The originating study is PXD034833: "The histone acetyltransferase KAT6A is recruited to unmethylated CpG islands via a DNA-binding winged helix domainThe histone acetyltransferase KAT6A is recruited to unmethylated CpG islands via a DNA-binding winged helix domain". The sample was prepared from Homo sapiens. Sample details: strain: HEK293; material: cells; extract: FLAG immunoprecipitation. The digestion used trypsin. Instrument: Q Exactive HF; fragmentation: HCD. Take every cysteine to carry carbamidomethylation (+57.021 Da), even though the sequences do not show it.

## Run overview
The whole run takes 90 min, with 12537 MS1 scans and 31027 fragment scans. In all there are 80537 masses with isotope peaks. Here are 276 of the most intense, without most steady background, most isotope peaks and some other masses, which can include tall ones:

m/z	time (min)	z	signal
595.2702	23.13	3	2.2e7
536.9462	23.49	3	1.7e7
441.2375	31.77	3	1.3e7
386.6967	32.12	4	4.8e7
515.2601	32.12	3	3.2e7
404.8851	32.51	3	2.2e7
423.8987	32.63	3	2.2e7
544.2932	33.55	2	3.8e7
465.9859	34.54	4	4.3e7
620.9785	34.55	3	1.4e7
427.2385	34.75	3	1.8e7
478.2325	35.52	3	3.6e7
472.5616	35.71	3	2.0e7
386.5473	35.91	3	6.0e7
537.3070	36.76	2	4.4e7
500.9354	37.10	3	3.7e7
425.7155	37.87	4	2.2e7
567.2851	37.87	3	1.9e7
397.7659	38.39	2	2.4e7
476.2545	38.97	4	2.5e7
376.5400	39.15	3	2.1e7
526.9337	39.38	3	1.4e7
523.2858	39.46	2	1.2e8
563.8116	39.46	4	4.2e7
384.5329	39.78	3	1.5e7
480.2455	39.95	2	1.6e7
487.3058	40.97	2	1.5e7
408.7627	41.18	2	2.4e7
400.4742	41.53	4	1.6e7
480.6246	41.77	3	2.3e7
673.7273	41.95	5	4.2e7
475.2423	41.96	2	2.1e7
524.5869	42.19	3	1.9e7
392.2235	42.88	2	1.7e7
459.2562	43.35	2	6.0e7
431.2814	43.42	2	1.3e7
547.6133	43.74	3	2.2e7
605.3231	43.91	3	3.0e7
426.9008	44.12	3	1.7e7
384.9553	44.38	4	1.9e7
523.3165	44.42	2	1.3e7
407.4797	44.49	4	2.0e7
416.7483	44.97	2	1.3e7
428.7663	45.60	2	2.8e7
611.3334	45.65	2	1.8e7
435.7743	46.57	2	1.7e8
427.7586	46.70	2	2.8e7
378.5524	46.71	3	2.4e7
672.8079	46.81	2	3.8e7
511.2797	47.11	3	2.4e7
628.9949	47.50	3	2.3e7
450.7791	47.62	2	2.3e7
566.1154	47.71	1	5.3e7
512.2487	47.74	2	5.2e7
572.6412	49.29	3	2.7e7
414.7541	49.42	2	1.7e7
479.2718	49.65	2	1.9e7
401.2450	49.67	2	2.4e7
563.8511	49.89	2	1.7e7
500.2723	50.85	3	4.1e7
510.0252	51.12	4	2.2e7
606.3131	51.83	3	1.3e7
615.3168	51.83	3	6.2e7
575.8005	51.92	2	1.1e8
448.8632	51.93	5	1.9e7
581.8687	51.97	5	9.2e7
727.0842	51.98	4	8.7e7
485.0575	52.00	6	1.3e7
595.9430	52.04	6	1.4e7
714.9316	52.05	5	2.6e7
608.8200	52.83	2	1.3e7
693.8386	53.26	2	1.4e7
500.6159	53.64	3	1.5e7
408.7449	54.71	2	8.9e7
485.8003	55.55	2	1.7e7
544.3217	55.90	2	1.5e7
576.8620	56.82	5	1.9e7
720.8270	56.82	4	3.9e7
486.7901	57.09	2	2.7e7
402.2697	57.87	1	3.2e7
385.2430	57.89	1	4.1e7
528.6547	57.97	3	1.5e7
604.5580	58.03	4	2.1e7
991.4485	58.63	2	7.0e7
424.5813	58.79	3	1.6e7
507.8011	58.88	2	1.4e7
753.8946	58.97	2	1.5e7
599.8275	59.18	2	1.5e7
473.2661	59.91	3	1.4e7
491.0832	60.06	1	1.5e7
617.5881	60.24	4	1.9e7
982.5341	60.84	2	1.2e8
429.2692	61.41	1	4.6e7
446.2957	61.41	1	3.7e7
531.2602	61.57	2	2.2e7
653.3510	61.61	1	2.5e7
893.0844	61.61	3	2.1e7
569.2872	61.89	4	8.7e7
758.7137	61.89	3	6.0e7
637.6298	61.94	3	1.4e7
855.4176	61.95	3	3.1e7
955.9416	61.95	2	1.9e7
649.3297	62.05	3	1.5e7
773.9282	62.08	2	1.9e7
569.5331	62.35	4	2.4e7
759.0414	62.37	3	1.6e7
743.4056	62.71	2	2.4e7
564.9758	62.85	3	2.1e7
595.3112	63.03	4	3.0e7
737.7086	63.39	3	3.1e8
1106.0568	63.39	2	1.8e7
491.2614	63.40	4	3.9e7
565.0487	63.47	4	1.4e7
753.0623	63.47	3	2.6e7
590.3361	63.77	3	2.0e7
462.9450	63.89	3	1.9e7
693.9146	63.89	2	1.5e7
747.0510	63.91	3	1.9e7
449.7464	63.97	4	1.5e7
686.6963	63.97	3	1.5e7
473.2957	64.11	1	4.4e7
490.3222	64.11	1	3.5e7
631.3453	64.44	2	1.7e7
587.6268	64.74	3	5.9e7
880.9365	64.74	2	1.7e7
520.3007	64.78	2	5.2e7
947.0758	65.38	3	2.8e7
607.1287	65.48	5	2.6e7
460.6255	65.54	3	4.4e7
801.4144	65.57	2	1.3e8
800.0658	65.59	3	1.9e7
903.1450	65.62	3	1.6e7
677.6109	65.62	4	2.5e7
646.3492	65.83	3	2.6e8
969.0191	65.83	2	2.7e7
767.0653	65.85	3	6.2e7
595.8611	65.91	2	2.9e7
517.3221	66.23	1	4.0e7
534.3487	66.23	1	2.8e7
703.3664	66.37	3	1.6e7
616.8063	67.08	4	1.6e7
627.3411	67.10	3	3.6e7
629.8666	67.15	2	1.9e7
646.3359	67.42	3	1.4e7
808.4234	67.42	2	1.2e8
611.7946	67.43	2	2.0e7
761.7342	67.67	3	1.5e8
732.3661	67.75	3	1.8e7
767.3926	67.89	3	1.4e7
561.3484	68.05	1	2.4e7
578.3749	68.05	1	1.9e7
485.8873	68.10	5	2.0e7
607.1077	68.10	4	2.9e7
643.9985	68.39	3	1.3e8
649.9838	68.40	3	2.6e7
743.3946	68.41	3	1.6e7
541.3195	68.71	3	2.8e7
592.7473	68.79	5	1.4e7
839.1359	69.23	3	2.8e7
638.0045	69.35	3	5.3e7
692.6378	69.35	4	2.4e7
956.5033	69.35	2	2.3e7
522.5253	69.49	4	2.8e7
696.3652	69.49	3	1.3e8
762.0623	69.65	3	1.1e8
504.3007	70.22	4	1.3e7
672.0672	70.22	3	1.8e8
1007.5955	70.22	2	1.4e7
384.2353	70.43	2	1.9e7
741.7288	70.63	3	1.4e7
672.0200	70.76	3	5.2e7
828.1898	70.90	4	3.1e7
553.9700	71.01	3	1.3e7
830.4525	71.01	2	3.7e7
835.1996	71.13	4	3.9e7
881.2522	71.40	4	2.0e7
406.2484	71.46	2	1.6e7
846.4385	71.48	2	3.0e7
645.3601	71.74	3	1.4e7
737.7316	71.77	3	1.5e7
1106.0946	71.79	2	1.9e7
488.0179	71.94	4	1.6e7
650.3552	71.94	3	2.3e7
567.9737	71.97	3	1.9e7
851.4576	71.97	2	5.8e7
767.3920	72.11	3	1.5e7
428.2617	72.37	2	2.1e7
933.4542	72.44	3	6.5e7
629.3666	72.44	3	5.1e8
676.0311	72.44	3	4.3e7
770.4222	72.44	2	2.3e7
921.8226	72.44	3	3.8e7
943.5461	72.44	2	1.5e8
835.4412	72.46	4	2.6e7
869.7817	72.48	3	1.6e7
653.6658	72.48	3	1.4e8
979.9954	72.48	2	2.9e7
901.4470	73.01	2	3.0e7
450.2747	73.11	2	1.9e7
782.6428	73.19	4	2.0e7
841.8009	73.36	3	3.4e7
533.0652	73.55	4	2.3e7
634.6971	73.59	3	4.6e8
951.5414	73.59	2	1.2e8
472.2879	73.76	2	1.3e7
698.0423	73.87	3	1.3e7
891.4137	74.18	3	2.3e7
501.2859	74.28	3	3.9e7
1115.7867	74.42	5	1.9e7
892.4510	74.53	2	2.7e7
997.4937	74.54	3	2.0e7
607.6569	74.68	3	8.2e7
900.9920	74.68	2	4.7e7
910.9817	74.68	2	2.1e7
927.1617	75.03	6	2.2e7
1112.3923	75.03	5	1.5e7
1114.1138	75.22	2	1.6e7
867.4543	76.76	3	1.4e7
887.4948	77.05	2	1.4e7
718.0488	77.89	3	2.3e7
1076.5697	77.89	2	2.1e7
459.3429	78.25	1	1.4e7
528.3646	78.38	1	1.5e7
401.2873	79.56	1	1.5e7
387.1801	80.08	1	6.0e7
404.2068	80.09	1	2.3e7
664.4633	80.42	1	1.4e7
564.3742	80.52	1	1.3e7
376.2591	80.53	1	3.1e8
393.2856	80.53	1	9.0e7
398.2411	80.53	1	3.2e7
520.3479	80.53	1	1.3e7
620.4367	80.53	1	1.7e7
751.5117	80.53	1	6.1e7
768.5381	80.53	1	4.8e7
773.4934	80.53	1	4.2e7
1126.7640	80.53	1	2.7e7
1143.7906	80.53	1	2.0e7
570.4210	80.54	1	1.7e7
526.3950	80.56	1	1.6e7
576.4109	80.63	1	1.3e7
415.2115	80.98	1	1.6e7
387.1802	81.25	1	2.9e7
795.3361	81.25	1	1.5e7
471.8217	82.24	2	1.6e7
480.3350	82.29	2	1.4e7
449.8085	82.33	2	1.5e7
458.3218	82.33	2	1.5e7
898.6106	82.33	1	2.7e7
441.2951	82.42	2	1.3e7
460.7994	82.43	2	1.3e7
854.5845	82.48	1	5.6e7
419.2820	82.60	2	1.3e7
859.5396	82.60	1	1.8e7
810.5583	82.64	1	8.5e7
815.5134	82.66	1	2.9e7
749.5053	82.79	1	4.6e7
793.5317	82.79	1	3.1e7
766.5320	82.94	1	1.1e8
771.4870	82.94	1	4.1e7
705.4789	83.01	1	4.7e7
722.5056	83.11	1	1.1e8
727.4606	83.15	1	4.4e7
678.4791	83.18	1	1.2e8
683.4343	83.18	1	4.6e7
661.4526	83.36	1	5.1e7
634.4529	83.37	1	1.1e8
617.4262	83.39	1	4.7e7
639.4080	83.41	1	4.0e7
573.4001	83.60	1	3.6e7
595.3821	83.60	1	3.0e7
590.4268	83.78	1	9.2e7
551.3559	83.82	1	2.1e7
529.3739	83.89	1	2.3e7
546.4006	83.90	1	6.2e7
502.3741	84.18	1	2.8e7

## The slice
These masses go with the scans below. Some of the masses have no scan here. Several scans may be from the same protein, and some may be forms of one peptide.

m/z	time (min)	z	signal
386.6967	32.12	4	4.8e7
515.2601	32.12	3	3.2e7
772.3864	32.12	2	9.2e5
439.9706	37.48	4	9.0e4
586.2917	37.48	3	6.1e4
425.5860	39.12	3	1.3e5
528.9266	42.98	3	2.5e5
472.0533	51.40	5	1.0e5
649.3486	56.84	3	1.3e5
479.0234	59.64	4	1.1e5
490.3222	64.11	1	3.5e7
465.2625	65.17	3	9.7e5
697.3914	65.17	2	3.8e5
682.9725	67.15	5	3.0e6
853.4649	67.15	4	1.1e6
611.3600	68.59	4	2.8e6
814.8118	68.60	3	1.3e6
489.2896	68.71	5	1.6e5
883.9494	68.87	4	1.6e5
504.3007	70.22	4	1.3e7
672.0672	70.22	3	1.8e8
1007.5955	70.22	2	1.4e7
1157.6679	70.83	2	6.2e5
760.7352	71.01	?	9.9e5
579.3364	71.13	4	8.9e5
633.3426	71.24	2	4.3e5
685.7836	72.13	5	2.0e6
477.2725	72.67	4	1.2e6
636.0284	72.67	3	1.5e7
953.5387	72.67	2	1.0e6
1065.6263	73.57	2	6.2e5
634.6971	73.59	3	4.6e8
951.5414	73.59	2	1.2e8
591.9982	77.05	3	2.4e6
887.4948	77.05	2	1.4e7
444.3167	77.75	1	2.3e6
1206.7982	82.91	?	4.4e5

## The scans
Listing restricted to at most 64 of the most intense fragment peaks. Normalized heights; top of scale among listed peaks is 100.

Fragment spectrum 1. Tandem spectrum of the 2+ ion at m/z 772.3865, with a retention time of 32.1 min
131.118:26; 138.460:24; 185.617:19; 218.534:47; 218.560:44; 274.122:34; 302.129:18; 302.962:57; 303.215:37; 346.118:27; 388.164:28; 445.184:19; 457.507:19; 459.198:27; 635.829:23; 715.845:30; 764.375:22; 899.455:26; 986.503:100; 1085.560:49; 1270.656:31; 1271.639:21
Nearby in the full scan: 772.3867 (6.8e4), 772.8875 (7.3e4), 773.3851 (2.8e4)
Proposed sequence: ICNAVSSSHGLDRK, secure
Labelled peaks:
b2: 274.12
y2: 303.22
int CNA: 346.12
b3: 388.16
int CNAV: 445.18
b4: 459.20
y12^2: 635.83
y13^2: 715.85
y9: 986.50
y10: 1085.56
y12: 1270.66

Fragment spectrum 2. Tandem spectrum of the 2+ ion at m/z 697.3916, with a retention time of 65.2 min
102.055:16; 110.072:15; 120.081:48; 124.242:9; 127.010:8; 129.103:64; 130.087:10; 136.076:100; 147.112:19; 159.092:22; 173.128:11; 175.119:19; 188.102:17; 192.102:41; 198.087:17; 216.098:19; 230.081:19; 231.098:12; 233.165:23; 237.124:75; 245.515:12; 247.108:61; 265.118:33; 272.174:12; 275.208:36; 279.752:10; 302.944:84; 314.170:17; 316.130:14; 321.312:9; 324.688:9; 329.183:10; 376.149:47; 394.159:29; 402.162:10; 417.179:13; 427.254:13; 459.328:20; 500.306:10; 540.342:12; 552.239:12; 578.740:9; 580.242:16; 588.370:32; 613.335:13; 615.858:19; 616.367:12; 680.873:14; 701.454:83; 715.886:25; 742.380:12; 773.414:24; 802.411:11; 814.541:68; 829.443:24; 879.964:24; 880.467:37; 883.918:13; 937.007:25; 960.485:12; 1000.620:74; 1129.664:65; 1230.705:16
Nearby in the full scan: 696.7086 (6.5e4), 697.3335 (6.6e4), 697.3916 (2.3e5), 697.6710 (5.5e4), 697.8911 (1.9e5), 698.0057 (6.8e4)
Proposed sequence: YTEWILEAIKK, secure
Labelled peaks:
immonium E: 102.06
y1-H2O: 129.10
y1-NH3: 130.09
immonium Y: 136.08
y1: 147.11
immonium W: 159.09
int TE: 231.10
a2: 237.12
b2-H2O: 247.11
b2: 265.12
y2: 275.21
int LEA: 314.17
int EW: 316.13
b3-H2O: 376.15
b3: 394.16
int TEW: 417.18
int ILEA: 427.25
y4: 459.33
b4: 580.24
y5: 588.37
y10^2: 615.86
y6: 701.45
y7: 814.54
y8: 1000.62
y9: 1129.66
y10: 1230.71

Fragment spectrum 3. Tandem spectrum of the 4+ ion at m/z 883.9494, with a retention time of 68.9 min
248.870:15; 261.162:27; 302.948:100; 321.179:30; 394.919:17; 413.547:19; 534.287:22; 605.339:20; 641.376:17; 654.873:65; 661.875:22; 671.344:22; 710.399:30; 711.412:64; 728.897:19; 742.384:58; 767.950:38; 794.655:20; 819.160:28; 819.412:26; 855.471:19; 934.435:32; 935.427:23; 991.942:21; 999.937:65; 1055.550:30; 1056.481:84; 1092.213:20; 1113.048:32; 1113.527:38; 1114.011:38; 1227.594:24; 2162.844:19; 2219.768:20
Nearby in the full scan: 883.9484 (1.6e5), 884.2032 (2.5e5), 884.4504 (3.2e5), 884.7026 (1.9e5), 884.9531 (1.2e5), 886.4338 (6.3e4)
Proposed sequence: FLVHNVKELEVLLMCNKSYCAEIAHNVSSK, probable
Labelled peaks:
b2: 261.16
y3: 321.18
y5: 534.29
b10^2: 605.34
b11^2: 654.87
y6: 671.34
b6: 710.40
b12^2: 711.41
y7: 742.38
b13^2: 767.95
y8: 855.47
y16^2: 934.44
y17^2: 999.94
y10: 1055.55
y18^2: 1056.48
y19^2: 1113.05

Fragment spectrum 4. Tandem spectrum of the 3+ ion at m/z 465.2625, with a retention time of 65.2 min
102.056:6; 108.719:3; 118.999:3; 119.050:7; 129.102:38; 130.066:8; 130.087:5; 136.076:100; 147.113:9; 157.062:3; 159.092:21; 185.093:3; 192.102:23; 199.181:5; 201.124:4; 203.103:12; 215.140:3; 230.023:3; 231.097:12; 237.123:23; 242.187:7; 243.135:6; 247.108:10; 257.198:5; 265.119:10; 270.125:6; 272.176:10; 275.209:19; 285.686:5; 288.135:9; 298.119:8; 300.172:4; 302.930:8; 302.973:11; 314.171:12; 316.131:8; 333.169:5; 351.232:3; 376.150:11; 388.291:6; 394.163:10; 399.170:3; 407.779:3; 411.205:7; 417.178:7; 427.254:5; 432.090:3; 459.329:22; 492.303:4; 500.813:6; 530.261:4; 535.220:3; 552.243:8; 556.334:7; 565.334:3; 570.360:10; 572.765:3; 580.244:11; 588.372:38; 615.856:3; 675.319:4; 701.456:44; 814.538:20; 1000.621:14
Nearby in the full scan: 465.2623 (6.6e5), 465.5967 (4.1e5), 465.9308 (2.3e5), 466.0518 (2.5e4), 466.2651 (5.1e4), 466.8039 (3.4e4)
Same neutral mass as scan 2, in a different charge state and at about the same time. The peaks in common include scan 2's y1, y2, y4, y5, y6, y7, y8 and y10^2.
Proposed sequence: YTEWILEAIKK, secure
Labelled peaks:
immonium E: 102.06
y1-H2O: 129.10
y1-NH3: 130.09
immonium Y: 136.08
y1: 147.11
immonium W: 159.09
int TE-CO: 203.10
int LE-CO: 215.14
int TE: 231.10
a2: 237.12
int IK: 242.19
int LE: 243.14
b2-H2O: 247.11
y2-H2O: 257.20
b2: 265.12
int WI-CO: 272.18
y2: 275.21
y5-H2O^2: 285.69
int EW-CO: 288.14
int EW-H2O: 298.12
int WI: 300.17
int LEA: 314.17
int EW: 316.13
y6^2: 351.23
b3-H2O: 376.15
y3: 388.29
b3: 394.16
int TEW-H2O: 399.17
y7^2: 407.78
int TEW: 417.18
int ILEA: 427.25
y4: 459.33
y8-NH3^2: 492.30
y8^2: 500.81
int TEWI: 530.26
a4: 552.24
y9-H2O^2: 556.33
y9^2: 565.33
y5-H2O: 570.36
b4: 580.24
y5: 588.37
y10^2: 615.86
b5-H2O: 675.32
y6: 701.46
y7: 814.54
y8: 1000.62

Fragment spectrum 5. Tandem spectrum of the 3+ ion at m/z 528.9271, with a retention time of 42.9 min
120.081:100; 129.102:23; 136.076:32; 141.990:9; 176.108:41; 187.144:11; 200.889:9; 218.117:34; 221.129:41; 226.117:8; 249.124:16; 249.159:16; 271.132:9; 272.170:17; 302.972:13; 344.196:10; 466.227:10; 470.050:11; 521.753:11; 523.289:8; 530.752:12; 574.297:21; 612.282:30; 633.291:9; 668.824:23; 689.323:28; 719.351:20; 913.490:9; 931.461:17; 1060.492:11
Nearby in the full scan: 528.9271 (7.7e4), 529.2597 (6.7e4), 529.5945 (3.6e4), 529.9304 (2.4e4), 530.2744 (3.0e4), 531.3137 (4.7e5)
Proposed sequence: FTLYENKDSTNPR, secure
Labelled peaks:
immonium F: 120.08
immonium Y: 136.08
a2: 221.13
b2: 249.12
y2: 272.17
b3-H2O: 344.20
y8^2: 466.23
y9-H2O^2: 521.75
y9^2: 530.75
y5: 574.30
y10^2: 612.28
y11^2: 668.82
y6: 689.32
y12^2: 719.35
y8: 931.46
y9: 1060.49

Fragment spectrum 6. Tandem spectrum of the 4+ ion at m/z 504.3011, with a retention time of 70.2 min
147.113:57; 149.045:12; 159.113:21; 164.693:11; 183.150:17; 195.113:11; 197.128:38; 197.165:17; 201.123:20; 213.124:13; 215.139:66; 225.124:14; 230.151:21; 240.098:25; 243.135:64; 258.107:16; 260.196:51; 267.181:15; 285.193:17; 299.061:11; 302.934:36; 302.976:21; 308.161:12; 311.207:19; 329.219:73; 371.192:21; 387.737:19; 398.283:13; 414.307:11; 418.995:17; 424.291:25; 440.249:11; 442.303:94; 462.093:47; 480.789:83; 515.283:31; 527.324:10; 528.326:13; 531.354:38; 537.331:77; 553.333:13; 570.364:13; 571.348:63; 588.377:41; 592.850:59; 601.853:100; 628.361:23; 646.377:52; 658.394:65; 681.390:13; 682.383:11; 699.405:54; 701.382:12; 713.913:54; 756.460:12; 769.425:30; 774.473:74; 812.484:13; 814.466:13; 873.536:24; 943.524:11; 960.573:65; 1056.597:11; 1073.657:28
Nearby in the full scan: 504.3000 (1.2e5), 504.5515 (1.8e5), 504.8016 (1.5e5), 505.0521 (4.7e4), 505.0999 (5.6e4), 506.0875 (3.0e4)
Proposed sequence: KTVLEQLELSVKDGTILK, secure
Labelled peaks:
y1: 147.11
int TI-H2O: 197.13
int TV: 201.12
b2-NH3: 213.12
int TI: 215.14
int LE-H2O: 225.12
b2: 230.15
int EQ-H2O: 240.10
int LE: 243.14
int EQ: 258.11
y2: 260.20
b3-H2O: 311.21
b3: 329.22
int LEQ: 371.19
y7^2: 387.74
a4: 414.31
b4-H2O: 424.29
b4: 442.30
y9^2: 480.79
y10-H2O^2: 528.33
y5: 531.35
y10^2: 537.33
b5-H2O: 553.33
b5: 571.35
y11-H2O^2: 592.85
y11^2: 601.85
y6-H2O: 628.36
y6: 646.38
y12^2: 658.39
b6-H2O: 681.39
b6-NH3: 682.38
b6: 699.41
y13-NH3^2: 713.91
y7-H2O: 756.46
y7: 774.47
b7: 812.48
y8: 873.54
y9: 960.57
y10: 1073.66

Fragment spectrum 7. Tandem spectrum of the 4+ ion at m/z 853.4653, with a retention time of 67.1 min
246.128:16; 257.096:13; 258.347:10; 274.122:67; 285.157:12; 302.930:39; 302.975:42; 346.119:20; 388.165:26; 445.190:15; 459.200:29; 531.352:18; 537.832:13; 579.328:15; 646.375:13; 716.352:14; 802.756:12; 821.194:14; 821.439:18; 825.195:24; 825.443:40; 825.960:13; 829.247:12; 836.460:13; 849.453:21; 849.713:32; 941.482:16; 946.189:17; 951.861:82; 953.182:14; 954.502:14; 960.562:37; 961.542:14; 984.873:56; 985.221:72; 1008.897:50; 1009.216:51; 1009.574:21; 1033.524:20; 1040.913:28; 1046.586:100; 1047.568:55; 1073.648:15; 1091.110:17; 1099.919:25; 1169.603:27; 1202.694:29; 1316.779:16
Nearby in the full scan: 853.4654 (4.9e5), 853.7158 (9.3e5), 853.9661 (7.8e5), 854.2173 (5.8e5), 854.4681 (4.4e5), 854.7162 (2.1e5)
Against scan 6, the neutral mass is about 1396.66 Da heavier. The peaks in common include scan 6's y5, y6, y9 and y10.
Proposed sequence: ICNAVSSSHGLDRKTVLEQLELSVKDGTILK, probable
Labelled peaks:
a2: 246.13
b2: 274.12
int NAV: 285.16
int CNA: 346.12
b3: 388.17
b4: 459.20
y5: 531.35
y6: 646.38
y30^4: 825.20
y30^4 isotope: 825.44
y26^3: 951.86
y9: 960.56
y27^3: 984.87
y29^3: 1046.59
y10: 1073.65
y30^3: 1099.92
b21^2: 1169.60
y11: 1202.69

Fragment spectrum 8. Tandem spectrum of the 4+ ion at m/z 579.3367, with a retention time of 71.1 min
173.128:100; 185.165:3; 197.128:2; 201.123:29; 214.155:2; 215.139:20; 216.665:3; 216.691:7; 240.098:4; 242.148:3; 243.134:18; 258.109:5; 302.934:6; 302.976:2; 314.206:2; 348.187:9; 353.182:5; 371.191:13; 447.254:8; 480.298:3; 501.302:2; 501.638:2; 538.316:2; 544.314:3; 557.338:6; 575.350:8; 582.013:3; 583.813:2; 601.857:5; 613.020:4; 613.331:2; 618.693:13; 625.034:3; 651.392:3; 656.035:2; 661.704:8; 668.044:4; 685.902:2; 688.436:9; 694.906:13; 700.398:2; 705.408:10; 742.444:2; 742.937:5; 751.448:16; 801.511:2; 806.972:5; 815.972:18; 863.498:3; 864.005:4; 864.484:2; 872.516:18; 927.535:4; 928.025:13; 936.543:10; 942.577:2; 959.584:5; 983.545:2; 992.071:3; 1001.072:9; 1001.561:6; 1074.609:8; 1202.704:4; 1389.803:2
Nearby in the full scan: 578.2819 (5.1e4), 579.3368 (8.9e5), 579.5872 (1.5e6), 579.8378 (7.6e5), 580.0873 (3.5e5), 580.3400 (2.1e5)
Proposed sequence: TVLEQLELSVKDGTILKVSNK, secure
Labelled peaks:
a2: 173.13
int TI-H2O: 197.13
b2: 201.12
int QL-CO: 214.16
int TI: 215.14
int EQ-H2O: 240.10
int QL: 242.15
int LE: 243.13
int EQ: 258.11
b3: 314.21
y3: 348.19
int LEQ-H2O: 353.18
int LEQ: 371.19
y4: 447.25
y9^2: 480.30
y14^3: 501.30
y14^3 isotope: 501.64
y15^3: 544.31
y5-H2O: 557.34
y5: 575.35
y16^3: 582.01
y11^2: 601.86
y12^2: 651.39
y13-H2O^2: 685.90
y6: 688.44
y13^2: 694.91
y19^3: 705.41
y14-H2O^2: 742.44
y14-NH3^2: 742.94
y14^2: 751.45
y7: 801.51
y15-H2O^2: 806.97
y15^2: 815.97
y16-H2O^2: 863.50
y16-NH3^2: 864.01
y16^2: 872.52
y17-H2O^2: 927.54
y17-NH3^2: 928.03
y17^2: 936.54
y9: 959.58
y18-H2O^2: 992.07
y18^2: 1001.07
y10: 1074.61
y11: 1202.70

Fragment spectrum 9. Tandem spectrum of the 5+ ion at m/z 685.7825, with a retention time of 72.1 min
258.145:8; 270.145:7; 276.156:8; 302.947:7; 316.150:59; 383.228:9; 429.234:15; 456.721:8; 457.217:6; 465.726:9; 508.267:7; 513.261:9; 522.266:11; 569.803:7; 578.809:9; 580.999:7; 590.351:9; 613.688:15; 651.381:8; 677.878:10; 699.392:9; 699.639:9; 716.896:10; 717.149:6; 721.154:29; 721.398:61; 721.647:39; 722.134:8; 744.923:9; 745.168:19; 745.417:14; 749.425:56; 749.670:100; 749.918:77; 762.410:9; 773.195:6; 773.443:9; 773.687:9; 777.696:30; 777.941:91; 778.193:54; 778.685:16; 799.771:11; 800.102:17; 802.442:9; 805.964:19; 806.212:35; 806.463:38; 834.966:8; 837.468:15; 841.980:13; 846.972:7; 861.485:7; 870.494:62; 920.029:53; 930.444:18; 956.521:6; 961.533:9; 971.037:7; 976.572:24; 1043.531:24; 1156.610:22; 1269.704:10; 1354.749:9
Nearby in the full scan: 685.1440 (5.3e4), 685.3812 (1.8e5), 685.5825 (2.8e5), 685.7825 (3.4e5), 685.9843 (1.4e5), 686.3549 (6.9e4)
Proposed sequence: not identified

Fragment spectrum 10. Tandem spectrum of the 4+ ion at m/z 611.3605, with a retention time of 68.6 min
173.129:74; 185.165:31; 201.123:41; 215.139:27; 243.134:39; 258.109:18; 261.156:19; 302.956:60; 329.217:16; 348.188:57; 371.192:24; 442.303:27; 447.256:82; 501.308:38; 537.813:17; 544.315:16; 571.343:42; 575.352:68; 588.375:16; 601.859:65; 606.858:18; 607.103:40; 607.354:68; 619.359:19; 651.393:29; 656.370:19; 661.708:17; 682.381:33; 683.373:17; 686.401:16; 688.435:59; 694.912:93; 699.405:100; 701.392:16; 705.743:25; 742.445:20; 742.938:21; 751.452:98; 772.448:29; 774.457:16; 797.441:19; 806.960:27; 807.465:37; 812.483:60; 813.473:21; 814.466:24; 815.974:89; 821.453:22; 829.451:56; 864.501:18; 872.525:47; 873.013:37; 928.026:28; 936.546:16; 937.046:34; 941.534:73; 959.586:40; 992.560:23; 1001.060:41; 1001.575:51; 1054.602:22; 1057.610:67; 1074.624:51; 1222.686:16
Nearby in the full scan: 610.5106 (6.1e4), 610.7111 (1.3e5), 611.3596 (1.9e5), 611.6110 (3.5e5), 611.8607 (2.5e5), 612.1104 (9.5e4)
Against scan 8, this peptide measures about 128.10 Da heavier. The peaks in common include scan 8's y13^2, y14^2, y14^3, y15^2, y15^3, y16^2, y17^2 and y18^2. Moved by the same mass: that scan's b2 to 329.22 (b3 here), b3 to 442.30 (b4 here).
Proposed sequence: KTVLEQLELSVKDGTILKVSNK, secure
Labelled peaks:
int TV-CO: 173.13
int TV: 201.12
int TI: 215.14
int LE: 243.13
int EQ: 258.11
y2: 261.16
b3: 329.22
y3: 348.19
int LEQ: 371.19
b4: 442.30
y4: 447.26
y14^3: 501.31
y10^2: 537.81
y15^3: 544.32
b5: 571.34
y5: 575.35
y11^2: 601.86
precursor-H2O^4: 606.86
precursor-NH3^4: 607.10
precursor-NH3^4 isotope: 607.35
y12^2: 651.39
b6-NH3: 682.38
y13-NH3^2: 686.40
y6: 688.44
y13^2: 694.91
b6: 699.41
y14-H2O^2: 742.45
y14-NH3^2: 742.94
y14^2: 751.45
y15-H2O^2: 806.96
y15-NH3^2: 807.47
b7: 812.48
y15^2: 815.97
b15^2: 821.45
y16^2: 872.53
y17-NH3^2: 928.03
y17^2: 936.55
y17^2 isotope: 937.05
b8: 941.53
y9: 959.59
y18-NH3^2: 992.56
y18^2: 1001.06
b9: 1054.60
y19^2: 1057.61
y10: 1074.62
b11-H2O: 1222.69

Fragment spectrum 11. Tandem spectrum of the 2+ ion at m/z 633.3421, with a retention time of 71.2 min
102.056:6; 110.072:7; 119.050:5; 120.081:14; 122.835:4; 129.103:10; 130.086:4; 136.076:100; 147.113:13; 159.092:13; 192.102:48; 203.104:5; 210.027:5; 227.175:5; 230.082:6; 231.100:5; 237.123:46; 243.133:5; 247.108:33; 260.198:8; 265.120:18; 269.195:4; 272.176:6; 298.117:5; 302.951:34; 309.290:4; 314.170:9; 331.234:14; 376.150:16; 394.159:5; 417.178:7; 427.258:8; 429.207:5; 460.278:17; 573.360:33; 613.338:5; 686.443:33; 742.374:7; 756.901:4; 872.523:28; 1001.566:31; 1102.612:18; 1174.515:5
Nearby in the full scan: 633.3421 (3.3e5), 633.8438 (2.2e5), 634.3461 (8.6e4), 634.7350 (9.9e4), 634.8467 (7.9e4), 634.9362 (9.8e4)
Against scan 4, this peptide measures about 128.10 Da lighter. Shared peaks include scan 4's b2, b3 and y1. Moved by the same mass: scan 4's y3 to 260.20 (y2 here), y4 to 331.23 (y3 here), y5 to 460.28 (y4 here), y6 to 573.36 (y5 here), y7 to 686.44 (y6 here).
Proposed sequence: YTEWILEAIK, secure
Labelled peaks:
immonium E: 102.06
y1-H2O: 129.10
y1-NH3: 130.09
immonium Y: 136.08
y1: 147.11
immonium W: 159.09
int TE-CO: 203.10
int IL: 227.18
int TE: 231.10
a2: 237.12
int LE: 243.13
b2-H2O: 247.11
y2: 260.20
b2: 265.12
int LEA: 314.17
y3: 331.23
b3-H2O: 376.15
b3: 394.16
int TEW: 417.18
int ILEA: 427.26
y4: 460.28
y5: 573.36
y6: 686.44
y7: 872.52
y8: 1001.57
y9: 1102.61

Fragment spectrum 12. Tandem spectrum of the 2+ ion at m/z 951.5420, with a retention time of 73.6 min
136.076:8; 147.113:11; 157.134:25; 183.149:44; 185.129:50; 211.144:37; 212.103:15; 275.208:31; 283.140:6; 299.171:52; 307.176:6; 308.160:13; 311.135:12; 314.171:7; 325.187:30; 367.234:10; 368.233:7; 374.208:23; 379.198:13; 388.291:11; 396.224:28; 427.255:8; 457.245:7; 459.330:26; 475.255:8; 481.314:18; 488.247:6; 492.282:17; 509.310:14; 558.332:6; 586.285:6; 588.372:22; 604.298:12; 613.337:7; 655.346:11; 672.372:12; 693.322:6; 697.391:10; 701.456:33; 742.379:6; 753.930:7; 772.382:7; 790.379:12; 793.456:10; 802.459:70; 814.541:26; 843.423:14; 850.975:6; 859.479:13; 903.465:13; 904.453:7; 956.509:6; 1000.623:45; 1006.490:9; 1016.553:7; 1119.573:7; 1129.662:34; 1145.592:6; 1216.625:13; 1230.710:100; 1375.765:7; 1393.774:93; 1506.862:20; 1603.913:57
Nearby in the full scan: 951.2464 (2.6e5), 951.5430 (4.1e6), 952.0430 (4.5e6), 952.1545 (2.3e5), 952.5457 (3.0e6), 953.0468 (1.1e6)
Compared with scan 2, the neutral mass is about 508.30 Da heavier. Recurring here: that scan's y2, y4, y5, y6, y7, y8, y9 and y10.
Proposed sequence: LANPLYTEWILEAIKK, secure
Labelled peaks:
immonium Y: 136.08
y1: 147.11
a2: 157.13
int PL-CO: 183.15
b2: 185.13
int PL: 211.14
int NP: 212.10
y2: 275.21
int ANP: 283.14
b3: 299.17
int LEA: 314.17
int NPL: 325.19
a4: 368.23
int PLY: 374.21
b4-NH3: 379.20
y3: 388.29
b4: 396.22
int ILEA: 427.26
y4: 459.33
int PLYT: 475.26
a5: 481.31
b5-NH3: 492.28
b5: 509.31
y5: 588.37
int PLYTE: 604.30
b6-NH3: 655.35
b6: 672.37
y11^2: 697.39
y6: 701.46
y12^2: 753.93
int PLYTEW: 790.38
y13-H2O^2: 793.46
y13^2: 802.46
y7: 814.54
y14-NH3^2: 850.98
y14^2: 859.48
y8: 1000.62
y9: 1129.66
y10: 1230.71
y11-H2O: 1375.77
y11: 1393.77
y12: 1506.86
y13: 1603.91

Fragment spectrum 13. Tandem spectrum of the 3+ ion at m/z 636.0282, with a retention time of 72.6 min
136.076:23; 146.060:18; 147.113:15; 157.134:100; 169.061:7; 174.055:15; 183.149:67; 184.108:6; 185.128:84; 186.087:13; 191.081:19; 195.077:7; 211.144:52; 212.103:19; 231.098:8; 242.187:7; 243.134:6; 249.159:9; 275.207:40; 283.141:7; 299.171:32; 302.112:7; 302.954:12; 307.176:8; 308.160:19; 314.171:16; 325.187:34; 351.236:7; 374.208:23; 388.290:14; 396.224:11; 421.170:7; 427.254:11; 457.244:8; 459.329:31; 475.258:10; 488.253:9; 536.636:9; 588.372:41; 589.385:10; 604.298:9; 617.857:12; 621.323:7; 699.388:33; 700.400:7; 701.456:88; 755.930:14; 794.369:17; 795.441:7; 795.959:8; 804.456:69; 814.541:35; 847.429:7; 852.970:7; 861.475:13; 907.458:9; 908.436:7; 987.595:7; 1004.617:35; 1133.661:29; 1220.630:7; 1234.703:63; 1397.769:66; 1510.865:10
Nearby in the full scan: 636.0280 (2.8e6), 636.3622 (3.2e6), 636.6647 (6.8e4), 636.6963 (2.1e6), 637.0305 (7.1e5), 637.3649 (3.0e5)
Against scan 12, the neutral mass is about 3.99 Da heavier. Recurring here: that scan's b4, y1, y2, y3, y4, y5, y6 and y7. Shifted by that mass, divided by the ion's charge: scan 12's y8 to 1004.62, y9 to 1133.66, y10 to 1234.70, y11 to 1397.77, y11^2 to 699.39.
Proposed sequence: LANPLYTEW[+3.9949]ILEAIKK, probable
Labelled peaks:
immonium Y: 136.08
y1: 147.11
a2: 157.13
int PL-CO: 183.15
int NP-CO: 184.11
b2: 185.13
int AN: 186.09
int PL: 211.14
int NP: 212.10
int TE: 231.10
int IK: 242.19
int LE: 243.13
y2: 275.21
int ANP: 283.14
b3: 299.17
int LEA: 314.17
int NPL: 325.19
int PLY: 374.21
y3: 388.29
b4: 396.22
int TEW[+3.9949]: 421.17
int ILEA: 427.25
y4: 459.33
int PLYT: 475.26
int NPLY: 488.25
y13^3: 536.64
y5: 588.37
int PLYTE: 604.30
y10^2: 617.86
y11^2: 699.39
y6: 701.46
y12^2: 755.93
int PLYTEW[+3.9949]: 794.37
y13^2: 804.46
y7: 814.54
y14-NH3^2: 852.97
y14^2: 861.48
y8-NH3: 987.60
y8: 1004.62
y9: 1133.66
y10: 1234.70
y11: 1397.77
y12: 1510.87

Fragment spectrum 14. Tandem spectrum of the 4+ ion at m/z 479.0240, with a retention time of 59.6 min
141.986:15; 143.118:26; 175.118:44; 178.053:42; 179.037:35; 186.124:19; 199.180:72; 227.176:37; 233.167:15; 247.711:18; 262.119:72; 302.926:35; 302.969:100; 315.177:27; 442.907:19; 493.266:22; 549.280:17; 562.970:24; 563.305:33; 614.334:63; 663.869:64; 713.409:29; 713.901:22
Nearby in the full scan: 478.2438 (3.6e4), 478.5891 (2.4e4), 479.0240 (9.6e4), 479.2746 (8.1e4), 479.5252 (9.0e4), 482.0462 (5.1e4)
Proposed sequence: ILFNVVLEAREPGSGRR, probable
Labelled peaks:
y1: 175.12
a2: 199.18
b2: 227.18
int FN: 262.12
y6^2: 315.18
y12^3: 442.91
y9^2: 493.27
y10-NH3^2: 549.28
y15^3: 562.97
y15^3 isotope: 563.31
y11^2: 614.33
y12^2: 663.87
y13^2: 713.41

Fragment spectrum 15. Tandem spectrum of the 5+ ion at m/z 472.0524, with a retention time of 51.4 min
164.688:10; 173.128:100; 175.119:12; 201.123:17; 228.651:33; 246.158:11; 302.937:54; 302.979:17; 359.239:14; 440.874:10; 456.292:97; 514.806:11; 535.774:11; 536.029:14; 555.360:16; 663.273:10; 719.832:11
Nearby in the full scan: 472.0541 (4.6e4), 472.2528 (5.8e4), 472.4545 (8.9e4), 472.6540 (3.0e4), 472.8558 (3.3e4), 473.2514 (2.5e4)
Proposed sequence: SLQDGTREGFGHSTSLKVPLAR, probable
Labelled peaks:
a2: 173.13
y1: 175.12
b2: 201.12
y4^2: 228.65
y2: 246.16
y3: 359.24
y4: 456.29
y5: 555.36

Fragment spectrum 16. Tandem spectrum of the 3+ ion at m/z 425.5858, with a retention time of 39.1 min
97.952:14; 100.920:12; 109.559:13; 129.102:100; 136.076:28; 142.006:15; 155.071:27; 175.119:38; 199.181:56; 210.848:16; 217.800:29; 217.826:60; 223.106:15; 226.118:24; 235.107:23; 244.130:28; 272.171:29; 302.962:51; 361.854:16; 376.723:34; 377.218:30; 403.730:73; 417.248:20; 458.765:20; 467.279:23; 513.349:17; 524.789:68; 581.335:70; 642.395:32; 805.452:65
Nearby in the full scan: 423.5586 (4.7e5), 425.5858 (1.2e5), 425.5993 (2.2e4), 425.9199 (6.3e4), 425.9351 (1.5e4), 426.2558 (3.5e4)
Proposed sequence: IIDKYEKIPR, secure
Labelled peaks:
immonium Y: 136.08
y1: 175.12
a2: 199.18
int DK: 244.13
y2: 272.17
y7-NH3^2: 458.77
y7^2: 467.28
y4: 513.35
y8^2: 524.79
y9^2: 581.34
y5: 642.40
y6: 805.45

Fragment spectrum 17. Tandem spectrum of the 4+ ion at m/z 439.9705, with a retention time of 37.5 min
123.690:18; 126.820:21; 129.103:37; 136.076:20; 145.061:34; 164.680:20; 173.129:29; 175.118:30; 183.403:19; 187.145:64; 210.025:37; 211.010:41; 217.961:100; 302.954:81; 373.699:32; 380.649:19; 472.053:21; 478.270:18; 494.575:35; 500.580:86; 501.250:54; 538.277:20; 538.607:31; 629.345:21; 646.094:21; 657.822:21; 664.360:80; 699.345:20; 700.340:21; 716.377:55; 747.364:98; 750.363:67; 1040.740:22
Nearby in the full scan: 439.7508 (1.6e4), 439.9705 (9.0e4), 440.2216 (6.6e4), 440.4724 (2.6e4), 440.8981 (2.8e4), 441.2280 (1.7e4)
Proposed sequence: GSLGEERNPTSKYYR, probable
Labelled peaks:
immonium Y: 136.08
b2: 145.06
y1: 175.12
y12^3: 500.58
y3: 501.25
y13^3: 538.28
y13^3 isotope: 538.61
y4: 629.35
y5-NH3: 699.35
y5: 716.38
y12^2: 750.36

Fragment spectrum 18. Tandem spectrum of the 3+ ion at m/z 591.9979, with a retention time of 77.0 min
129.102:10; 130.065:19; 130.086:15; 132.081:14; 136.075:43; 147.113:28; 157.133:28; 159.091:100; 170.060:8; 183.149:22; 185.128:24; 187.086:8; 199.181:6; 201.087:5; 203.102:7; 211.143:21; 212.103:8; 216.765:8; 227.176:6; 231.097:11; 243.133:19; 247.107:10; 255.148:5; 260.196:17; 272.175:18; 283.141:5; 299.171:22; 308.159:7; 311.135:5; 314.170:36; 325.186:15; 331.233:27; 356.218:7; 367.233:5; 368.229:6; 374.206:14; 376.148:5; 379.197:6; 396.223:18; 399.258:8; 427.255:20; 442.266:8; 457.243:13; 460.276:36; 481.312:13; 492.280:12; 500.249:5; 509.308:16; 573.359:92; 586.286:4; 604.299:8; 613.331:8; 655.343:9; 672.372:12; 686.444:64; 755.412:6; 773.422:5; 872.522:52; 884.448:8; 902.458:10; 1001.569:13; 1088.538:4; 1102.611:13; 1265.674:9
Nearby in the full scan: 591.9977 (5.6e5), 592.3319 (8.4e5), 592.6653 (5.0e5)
Compared with scan 12, this peptide measures about 128.10 Da lighter. Recurring here: that scan's b2, b3, b4, b5, b6 and y1. Moved by the same mass: that scan's y3 to 260.20 (y2 here), y4 to 331.23 (y3 here), y5 to 460.28 (y4 here), y6 to 573.36 (y5 here), y7 to 686.44 (y6 here).
Proposed sequence: LANPLYTEWILEAIK, secure
Labelled peaks:
y1-H2O: 129.10
y1-NH3: 130.09
immonium Y: 136.08
y1: 147.11
a2: 157.13
immonium W: 159.09
int PL-CO: 183.15
b2: 185.13
int IL-CO: 199.18
int EA: 201.09
int TE-CO: 203.10
int PL: 211.14
int NP: 212.10
int IL: 227.18
int TE: 231.10
int LE: 243.13
y2: 260.20
int ANP: 283.14
b3: 299.17
int LEA: 314.17
int NPL: 325.19
y3: 331.23
int ILE: 356.22
a4: 368.23
int PLY: 374.21
b4-NH3: 379.20
b4: 396.22
int ILEA: 427.26
y4-H2O: 442.27
y4: 460.28
a5: 481.31
b5-NH3: 492.28
b5: 509.31
y5: 573.36
int PLYTE: 604.30
b6-NH3: 655.34
b6: 672.37
y6: 686.44
b7-H2O: 755.41
b7: 773.42
y7: 872.52
b8-H2O: 884.45
b8: 902.46
y8: 1001.57
b9: 1088.54
y9: 1102.61
y10: 1265.67

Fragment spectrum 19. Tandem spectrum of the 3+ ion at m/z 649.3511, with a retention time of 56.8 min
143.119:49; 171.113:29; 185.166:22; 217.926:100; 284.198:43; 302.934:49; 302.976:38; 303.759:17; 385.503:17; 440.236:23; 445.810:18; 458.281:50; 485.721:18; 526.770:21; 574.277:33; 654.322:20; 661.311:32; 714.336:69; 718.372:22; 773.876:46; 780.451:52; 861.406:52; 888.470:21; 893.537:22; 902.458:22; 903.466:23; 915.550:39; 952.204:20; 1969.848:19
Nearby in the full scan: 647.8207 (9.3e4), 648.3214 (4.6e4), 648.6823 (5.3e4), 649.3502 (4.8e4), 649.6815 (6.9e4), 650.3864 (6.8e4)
Proposed sequence: AVLVQFSNGKLQSPGNMR, probable
Labelled peaks:
a2: 143.12
b2: 171.11
b3: 284.20
y5: 574.28
y6: 661.31
y13^2: 718.37
y14-NH3^2: 773.88
y16^2: 888.47
y8: 902.46
y8 isotope: 903.47

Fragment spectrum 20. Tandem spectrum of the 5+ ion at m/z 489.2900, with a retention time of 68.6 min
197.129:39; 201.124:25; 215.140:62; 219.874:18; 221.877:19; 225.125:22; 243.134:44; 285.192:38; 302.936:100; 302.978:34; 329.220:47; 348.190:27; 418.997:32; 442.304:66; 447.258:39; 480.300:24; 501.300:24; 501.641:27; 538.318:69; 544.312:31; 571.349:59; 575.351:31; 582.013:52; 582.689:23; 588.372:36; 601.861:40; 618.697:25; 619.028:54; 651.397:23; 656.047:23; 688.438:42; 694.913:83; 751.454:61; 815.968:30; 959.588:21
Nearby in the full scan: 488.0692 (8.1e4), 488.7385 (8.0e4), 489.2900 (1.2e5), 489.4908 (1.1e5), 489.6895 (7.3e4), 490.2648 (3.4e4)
The same neutral mass as scan 10, in a different charge state and at about the same time. Shared peaks include that scan's y9, y11^2, y12^2, y13^2, y14^2, y14^3, y15^2 and y15^3.
Proposed sequence: KTVLEQLELSVKDGTILKVSNK, secure
Labelled peaks:
int TI-H2O: 197.13
int TV: 201.12
int TI: 215.14
int LE-H2O: 225.13
int LE: 243.13
b3: 329.22
y3: 348.19
b4: 442.30
y4: 447.26
y9^2: 480.30
y14^3: 501.30
y15^3: 544.31
b5: 571.35
y5: 575.35
y16^3: 582.01
y11^2: 601.86
y12^2: 651.40
y6: 688.44
y13^2: 694.91
y14^2: 751.45
y15^2: 815.97
y9: 959.59

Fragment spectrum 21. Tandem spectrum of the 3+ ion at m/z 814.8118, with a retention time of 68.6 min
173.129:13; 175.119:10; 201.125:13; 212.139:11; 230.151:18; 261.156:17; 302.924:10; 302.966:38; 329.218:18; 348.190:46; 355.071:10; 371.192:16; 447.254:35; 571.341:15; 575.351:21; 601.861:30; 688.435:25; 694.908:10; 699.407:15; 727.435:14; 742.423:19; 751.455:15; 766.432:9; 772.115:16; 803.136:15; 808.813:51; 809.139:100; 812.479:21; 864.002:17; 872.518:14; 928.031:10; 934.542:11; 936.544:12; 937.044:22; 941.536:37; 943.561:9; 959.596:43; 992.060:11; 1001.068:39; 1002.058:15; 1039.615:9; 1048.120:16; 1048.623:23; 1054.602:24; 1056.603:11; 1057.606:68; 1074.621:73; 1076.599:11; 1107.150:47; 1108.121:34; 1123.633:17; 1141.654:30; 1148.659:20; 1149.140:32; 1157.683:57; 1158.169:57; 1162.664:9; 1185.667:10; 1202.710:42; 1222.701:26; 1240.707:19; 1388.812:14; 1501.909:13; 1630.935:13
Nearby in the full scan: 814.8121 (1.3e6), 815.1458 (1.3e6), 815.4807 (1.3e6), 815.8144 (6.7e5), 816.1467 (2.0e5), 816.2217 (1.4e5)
The same neutral mass as scan 20, at another charge and at about the same time. The peaks in common include scan 20's y3, y4, y5, y6, y9, y11^2, y13^2 and y14^2.
Proposed sequence: KTVLEQLELSVKDGTILKVSNK, secure
Labelled peaks:
int TV-CO: 173.13
int TV: 201.13
b2-H2O: 212.14
b2: 230.15
y2: 261.16
b3: 329.22
y3: 348.19
int LEQ: 371.19
y4: 447.25
b5: 571.34
y5: 575.35
y11^2: 601.86
y6: 688.44
y13^2: 694.91
b6: 699.41
b13^2: 742.42
y14^2: 751.46
y21^3: 772.12
precursor-H2O^3: 808.81
precursor-NH3^3: 809.14
b7: 812.48
y16-NH3^2: 864.00
y16^2: 872.52
y17-NH3^2: 928.03
b17^2: 934.54
y17^2: 936.54
y17^2 isotope: 937.04
b8: 941.54
y9: 959.60
y18-H2O^2: 992.06
y18^2: 1001.07
b19-NH3^2: 1039.62
b19^2: 1048.12
b19^2 isotope: 1048.62
b9: 1054.60
y10-H2O: 1056.60
y19^2: 1057.61
y10: 1074.62
y20^2: 1107.15
b10-H2O: 1123.63
b10: 1141.65
b21^2: 1148.66
y21-NH3^2: 1149.14
y21^2: 1157.68
y11-NH3: 1185.67
y11: 1202.71
b11-H2O: 1222.70
b11: 1240.71
y13: 1388.81
y14: 1501.91
y15: 1630.94

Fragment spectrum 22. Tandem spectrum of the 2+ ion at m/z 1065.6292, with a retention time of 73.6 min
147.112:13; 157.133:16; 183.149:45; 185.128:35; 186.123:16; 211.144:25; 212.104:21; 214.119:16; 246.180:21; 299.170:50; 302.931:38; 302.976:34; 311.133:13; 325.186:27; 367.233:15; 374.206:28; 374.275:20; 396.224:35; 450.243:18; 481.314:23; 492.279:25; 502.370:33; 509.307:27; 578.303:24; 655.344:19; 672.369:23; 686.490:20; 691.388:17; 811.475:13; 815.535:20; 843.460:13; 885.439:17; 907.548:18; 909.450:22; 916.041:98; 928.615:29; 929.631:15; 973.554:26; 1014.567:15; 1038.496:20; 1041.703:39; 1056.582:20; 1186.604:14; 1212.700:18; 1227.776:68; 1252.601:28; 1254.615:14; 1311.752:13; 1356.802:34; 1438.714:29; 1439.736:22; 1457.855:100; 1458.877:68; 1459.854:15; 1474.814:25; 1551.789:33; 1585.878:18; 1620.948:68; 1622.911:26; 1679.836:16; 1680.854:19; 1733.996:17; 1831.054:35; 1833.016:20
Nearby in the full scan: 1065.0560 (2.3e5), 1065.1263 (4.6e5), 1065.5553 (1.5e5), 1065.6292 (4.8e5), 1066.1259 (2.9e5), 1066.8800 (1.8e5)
Proposed sequence: LANPLYTEWILEAIKKVK picked at isotope +1, secure
Labelled peaks:
y1: 147.11
a2: 157.13
int PL-CO: 183.15
b2: 185.13
int PL: 211.14
int NP: 212.10
y2: 246.18
b3: 299.17
int NPL: 325.19
int PLY: 374.21
y3: 374.28
b4: 396.22
a5: 481.31
b5-NH3: 492.28
y4: 502.37
b5: 509.31
b6-NH3: 655.34
b6: 672.37
y6: 686.49
y7: 815.54
b8-NH3: 885.44
y15^2: 916.04
y8: 928.62
y9: 1041.70
y10: 1227.78
y11: 1356.80
y12: 1457.86
y13: 1620.95
y14: 1734.00
y15: 1831.05

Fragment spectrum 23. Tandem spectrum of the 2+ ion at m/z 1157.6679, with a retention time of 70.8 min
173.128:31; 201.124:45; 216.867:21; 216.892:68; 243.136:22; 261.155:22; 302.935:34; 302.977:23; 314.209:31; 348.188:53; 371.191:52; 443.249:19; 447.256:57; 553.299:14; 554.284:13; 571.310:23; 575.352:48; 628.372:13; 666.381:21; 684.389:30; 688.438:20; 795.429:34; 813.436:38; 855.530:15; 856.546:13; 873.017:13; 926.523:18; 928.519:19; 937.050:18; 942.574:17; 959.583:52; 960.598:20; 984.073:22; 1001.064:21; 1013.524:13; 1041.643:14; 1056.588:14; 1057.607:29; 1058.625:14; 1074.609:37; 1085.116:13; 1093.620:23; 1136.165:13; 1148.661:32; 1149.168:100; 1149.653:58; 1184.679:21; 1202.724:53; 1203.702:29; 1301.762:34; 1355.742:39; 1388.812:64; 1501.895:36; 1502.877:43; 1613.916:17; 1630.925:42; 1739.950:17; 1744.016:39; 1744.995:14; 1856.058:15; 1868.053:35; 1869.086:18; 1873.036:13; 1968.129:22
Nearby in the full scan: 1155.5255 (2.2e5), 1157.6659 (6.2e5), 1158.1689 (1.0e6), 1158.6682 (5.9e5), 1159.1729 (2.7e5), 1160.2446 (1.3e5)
The same neutral mass as scan 8, in a different charge state and at about the same time. Shared peaks include that scan's y3, y4, y5, y6, y9, y10, y11 and y18^2.
Proposed sequence: TVLEQLELSVKDGTILKVSNK, secure
Labelled peaks:
a2: 173.13
b2: 201.12
int LE: 243.14
y2: 261.16
b3: 314.21
y3: 348.19
int LEQ: 371.19
b4: 443.25
y4: 447.26
b5-H2O: 553.30
b5-NH3: 554.28
b5: 571.31
y5: 575.35
b6-H2O: 666.38
b6: 684.39
y6: 688.44
b7-H2O: 795.43
b7: 813.44
b8: 926.52
y9-NH3: 942.57
y9: 959.58
b18^2: 984.07
y18^2: 1001.06
y10-H2O: 1056.59
y19^2: 1057.61
y10: 1074.61
precursor-H2O^2: 1148.66
precursor-NH3^2: 1149.17
y11-H2O: 1184.68
y11: 1202.72
y12: 1301.76
b12: 1355.74
y13: 1388.81
y14: 1501.90
y15-NH3: 1613.92
y15: 1630.93
b16: 1739.95
y16: 1744.02
b17: 1868.05

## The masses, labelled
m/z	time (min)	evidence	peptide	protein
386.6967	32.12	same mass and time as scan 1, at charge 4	ICNAVSSSHGLDRK	KAT6A
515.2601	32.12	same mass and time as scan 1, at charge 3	ICNAVSSSHGLDRK	KAT6A
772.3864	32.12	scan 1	ICNAVSSSHGLDRK	KAT6A
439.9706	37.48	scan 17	GSLGEERNPTSKYYR	PBRM1
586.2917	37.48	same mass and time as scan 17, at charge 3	GSLGEERNPTSKYYR	PBRM1
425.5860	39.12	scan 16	IIDKYEKIPR	NOC3L
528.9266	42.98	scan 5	FTLYENKDSTNPR	POLR1E
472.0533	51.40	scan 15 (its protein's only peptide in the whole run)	SLQDGTREGFGHSTSLKVPLAR	LCOR (rests on one peptide)
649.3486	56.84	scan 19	AVLVQFSNGKLQSPGNMR	POLR1E
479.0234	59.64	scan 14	ILFNVVLEAREPGSGRR	PBRM1
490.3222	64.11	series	likely an ethoxylated polymer, one of a series 44.026 Da apart in neutral mass	-
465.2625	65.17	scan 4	YTEWILEAIKK	KAT6A
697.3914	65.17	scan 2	YTEWILEAIKK	KAT6A
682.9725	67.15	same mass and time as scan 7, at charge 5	ICNAVSSSHGLDRKTVLEQLELSVKDGTILK	KAT6A
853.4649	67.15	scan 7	ICNAVSSSHGLDRKTVLEQLELSVKDGTILK	KAT6A
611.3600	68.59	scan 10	KTVLEQLELSVKDGTILKVSNK	KAT6A
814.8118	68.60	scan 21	KTVLEQLELSVKDGTILKVSNK	KAT6A
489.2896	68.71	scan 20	KTVLEQLELSVKDGTILKVSNK	KAT6A
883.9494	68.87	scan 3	FLVHNVKELEVLLMCNKSYCAEIAHNVSSK	RPL32
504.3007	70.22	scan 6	KTVLEQLELSVKDGTILK	KAT6A
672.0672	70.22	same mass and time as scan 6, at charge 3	KTVLEQLELSVKDGTILK	KAT6A
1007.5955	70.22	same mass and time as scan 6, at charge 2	KTVLEQLELSVKDGTILK	KAT6A
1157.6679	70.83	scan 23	TVLEQLELSVKDGTILKVSNK	KAT6A
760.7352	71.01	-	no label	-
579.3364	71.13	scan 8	TVLEQLELSVKDGTILKVSNK	KAT6A
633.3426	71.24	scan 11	YTEWILEAIK	KAT6A
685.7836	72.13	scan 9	no label	-
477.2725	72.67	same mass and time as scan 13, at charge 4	LANPLYTEW[+3.9949]ILEAIKK	KAT6A
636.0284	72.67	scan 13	LANPLYTEW[+3.9949]ILEAIKK	KAT6A
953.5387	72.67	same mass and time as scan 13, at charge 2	LANPLYTEW[+3.9949]ILEAIKK	KAT6A
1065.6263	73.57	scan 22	LANPLYTEWILEAIKKVK picked at isotope +1	KAT6A
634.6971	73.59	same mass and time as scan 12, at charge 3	LANPLYTEWILEAIKK	KAT6A
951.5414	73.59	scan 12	LANPLYTEWILEAIKK	KAT6A
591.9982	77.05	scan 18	LANPLYTEWILEAIK	KAT6A
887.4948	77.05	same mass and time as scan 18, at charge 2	LANPLYTEWILEAIK	KAT6A
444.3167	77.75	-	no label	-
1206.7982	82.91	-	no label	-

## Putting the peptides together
- Scans 1, 2, 4, 6, 7, 8, 10, 11, 12, 13, 18, 20, 21, 22 and 23: 10 peptides of Histone acetyltransferase KAT6A (KAT6A, Q92794). These scans cover residues 4-21 and 32-66 of its 2004 residues.
- Scans 5 and 19: 2 peptides of DNA-directed RNA polymerase I subunit RPA49 (POLR1E, Q9GZS1). These scans cover residues 23-53 of its 419 residues.
- Scans 14 and 17: 2 peptides of Protein polybromo-1 (PBRM1, Q86U86). These scans cover residues 318-332 and 525-541 of its 1689 residues.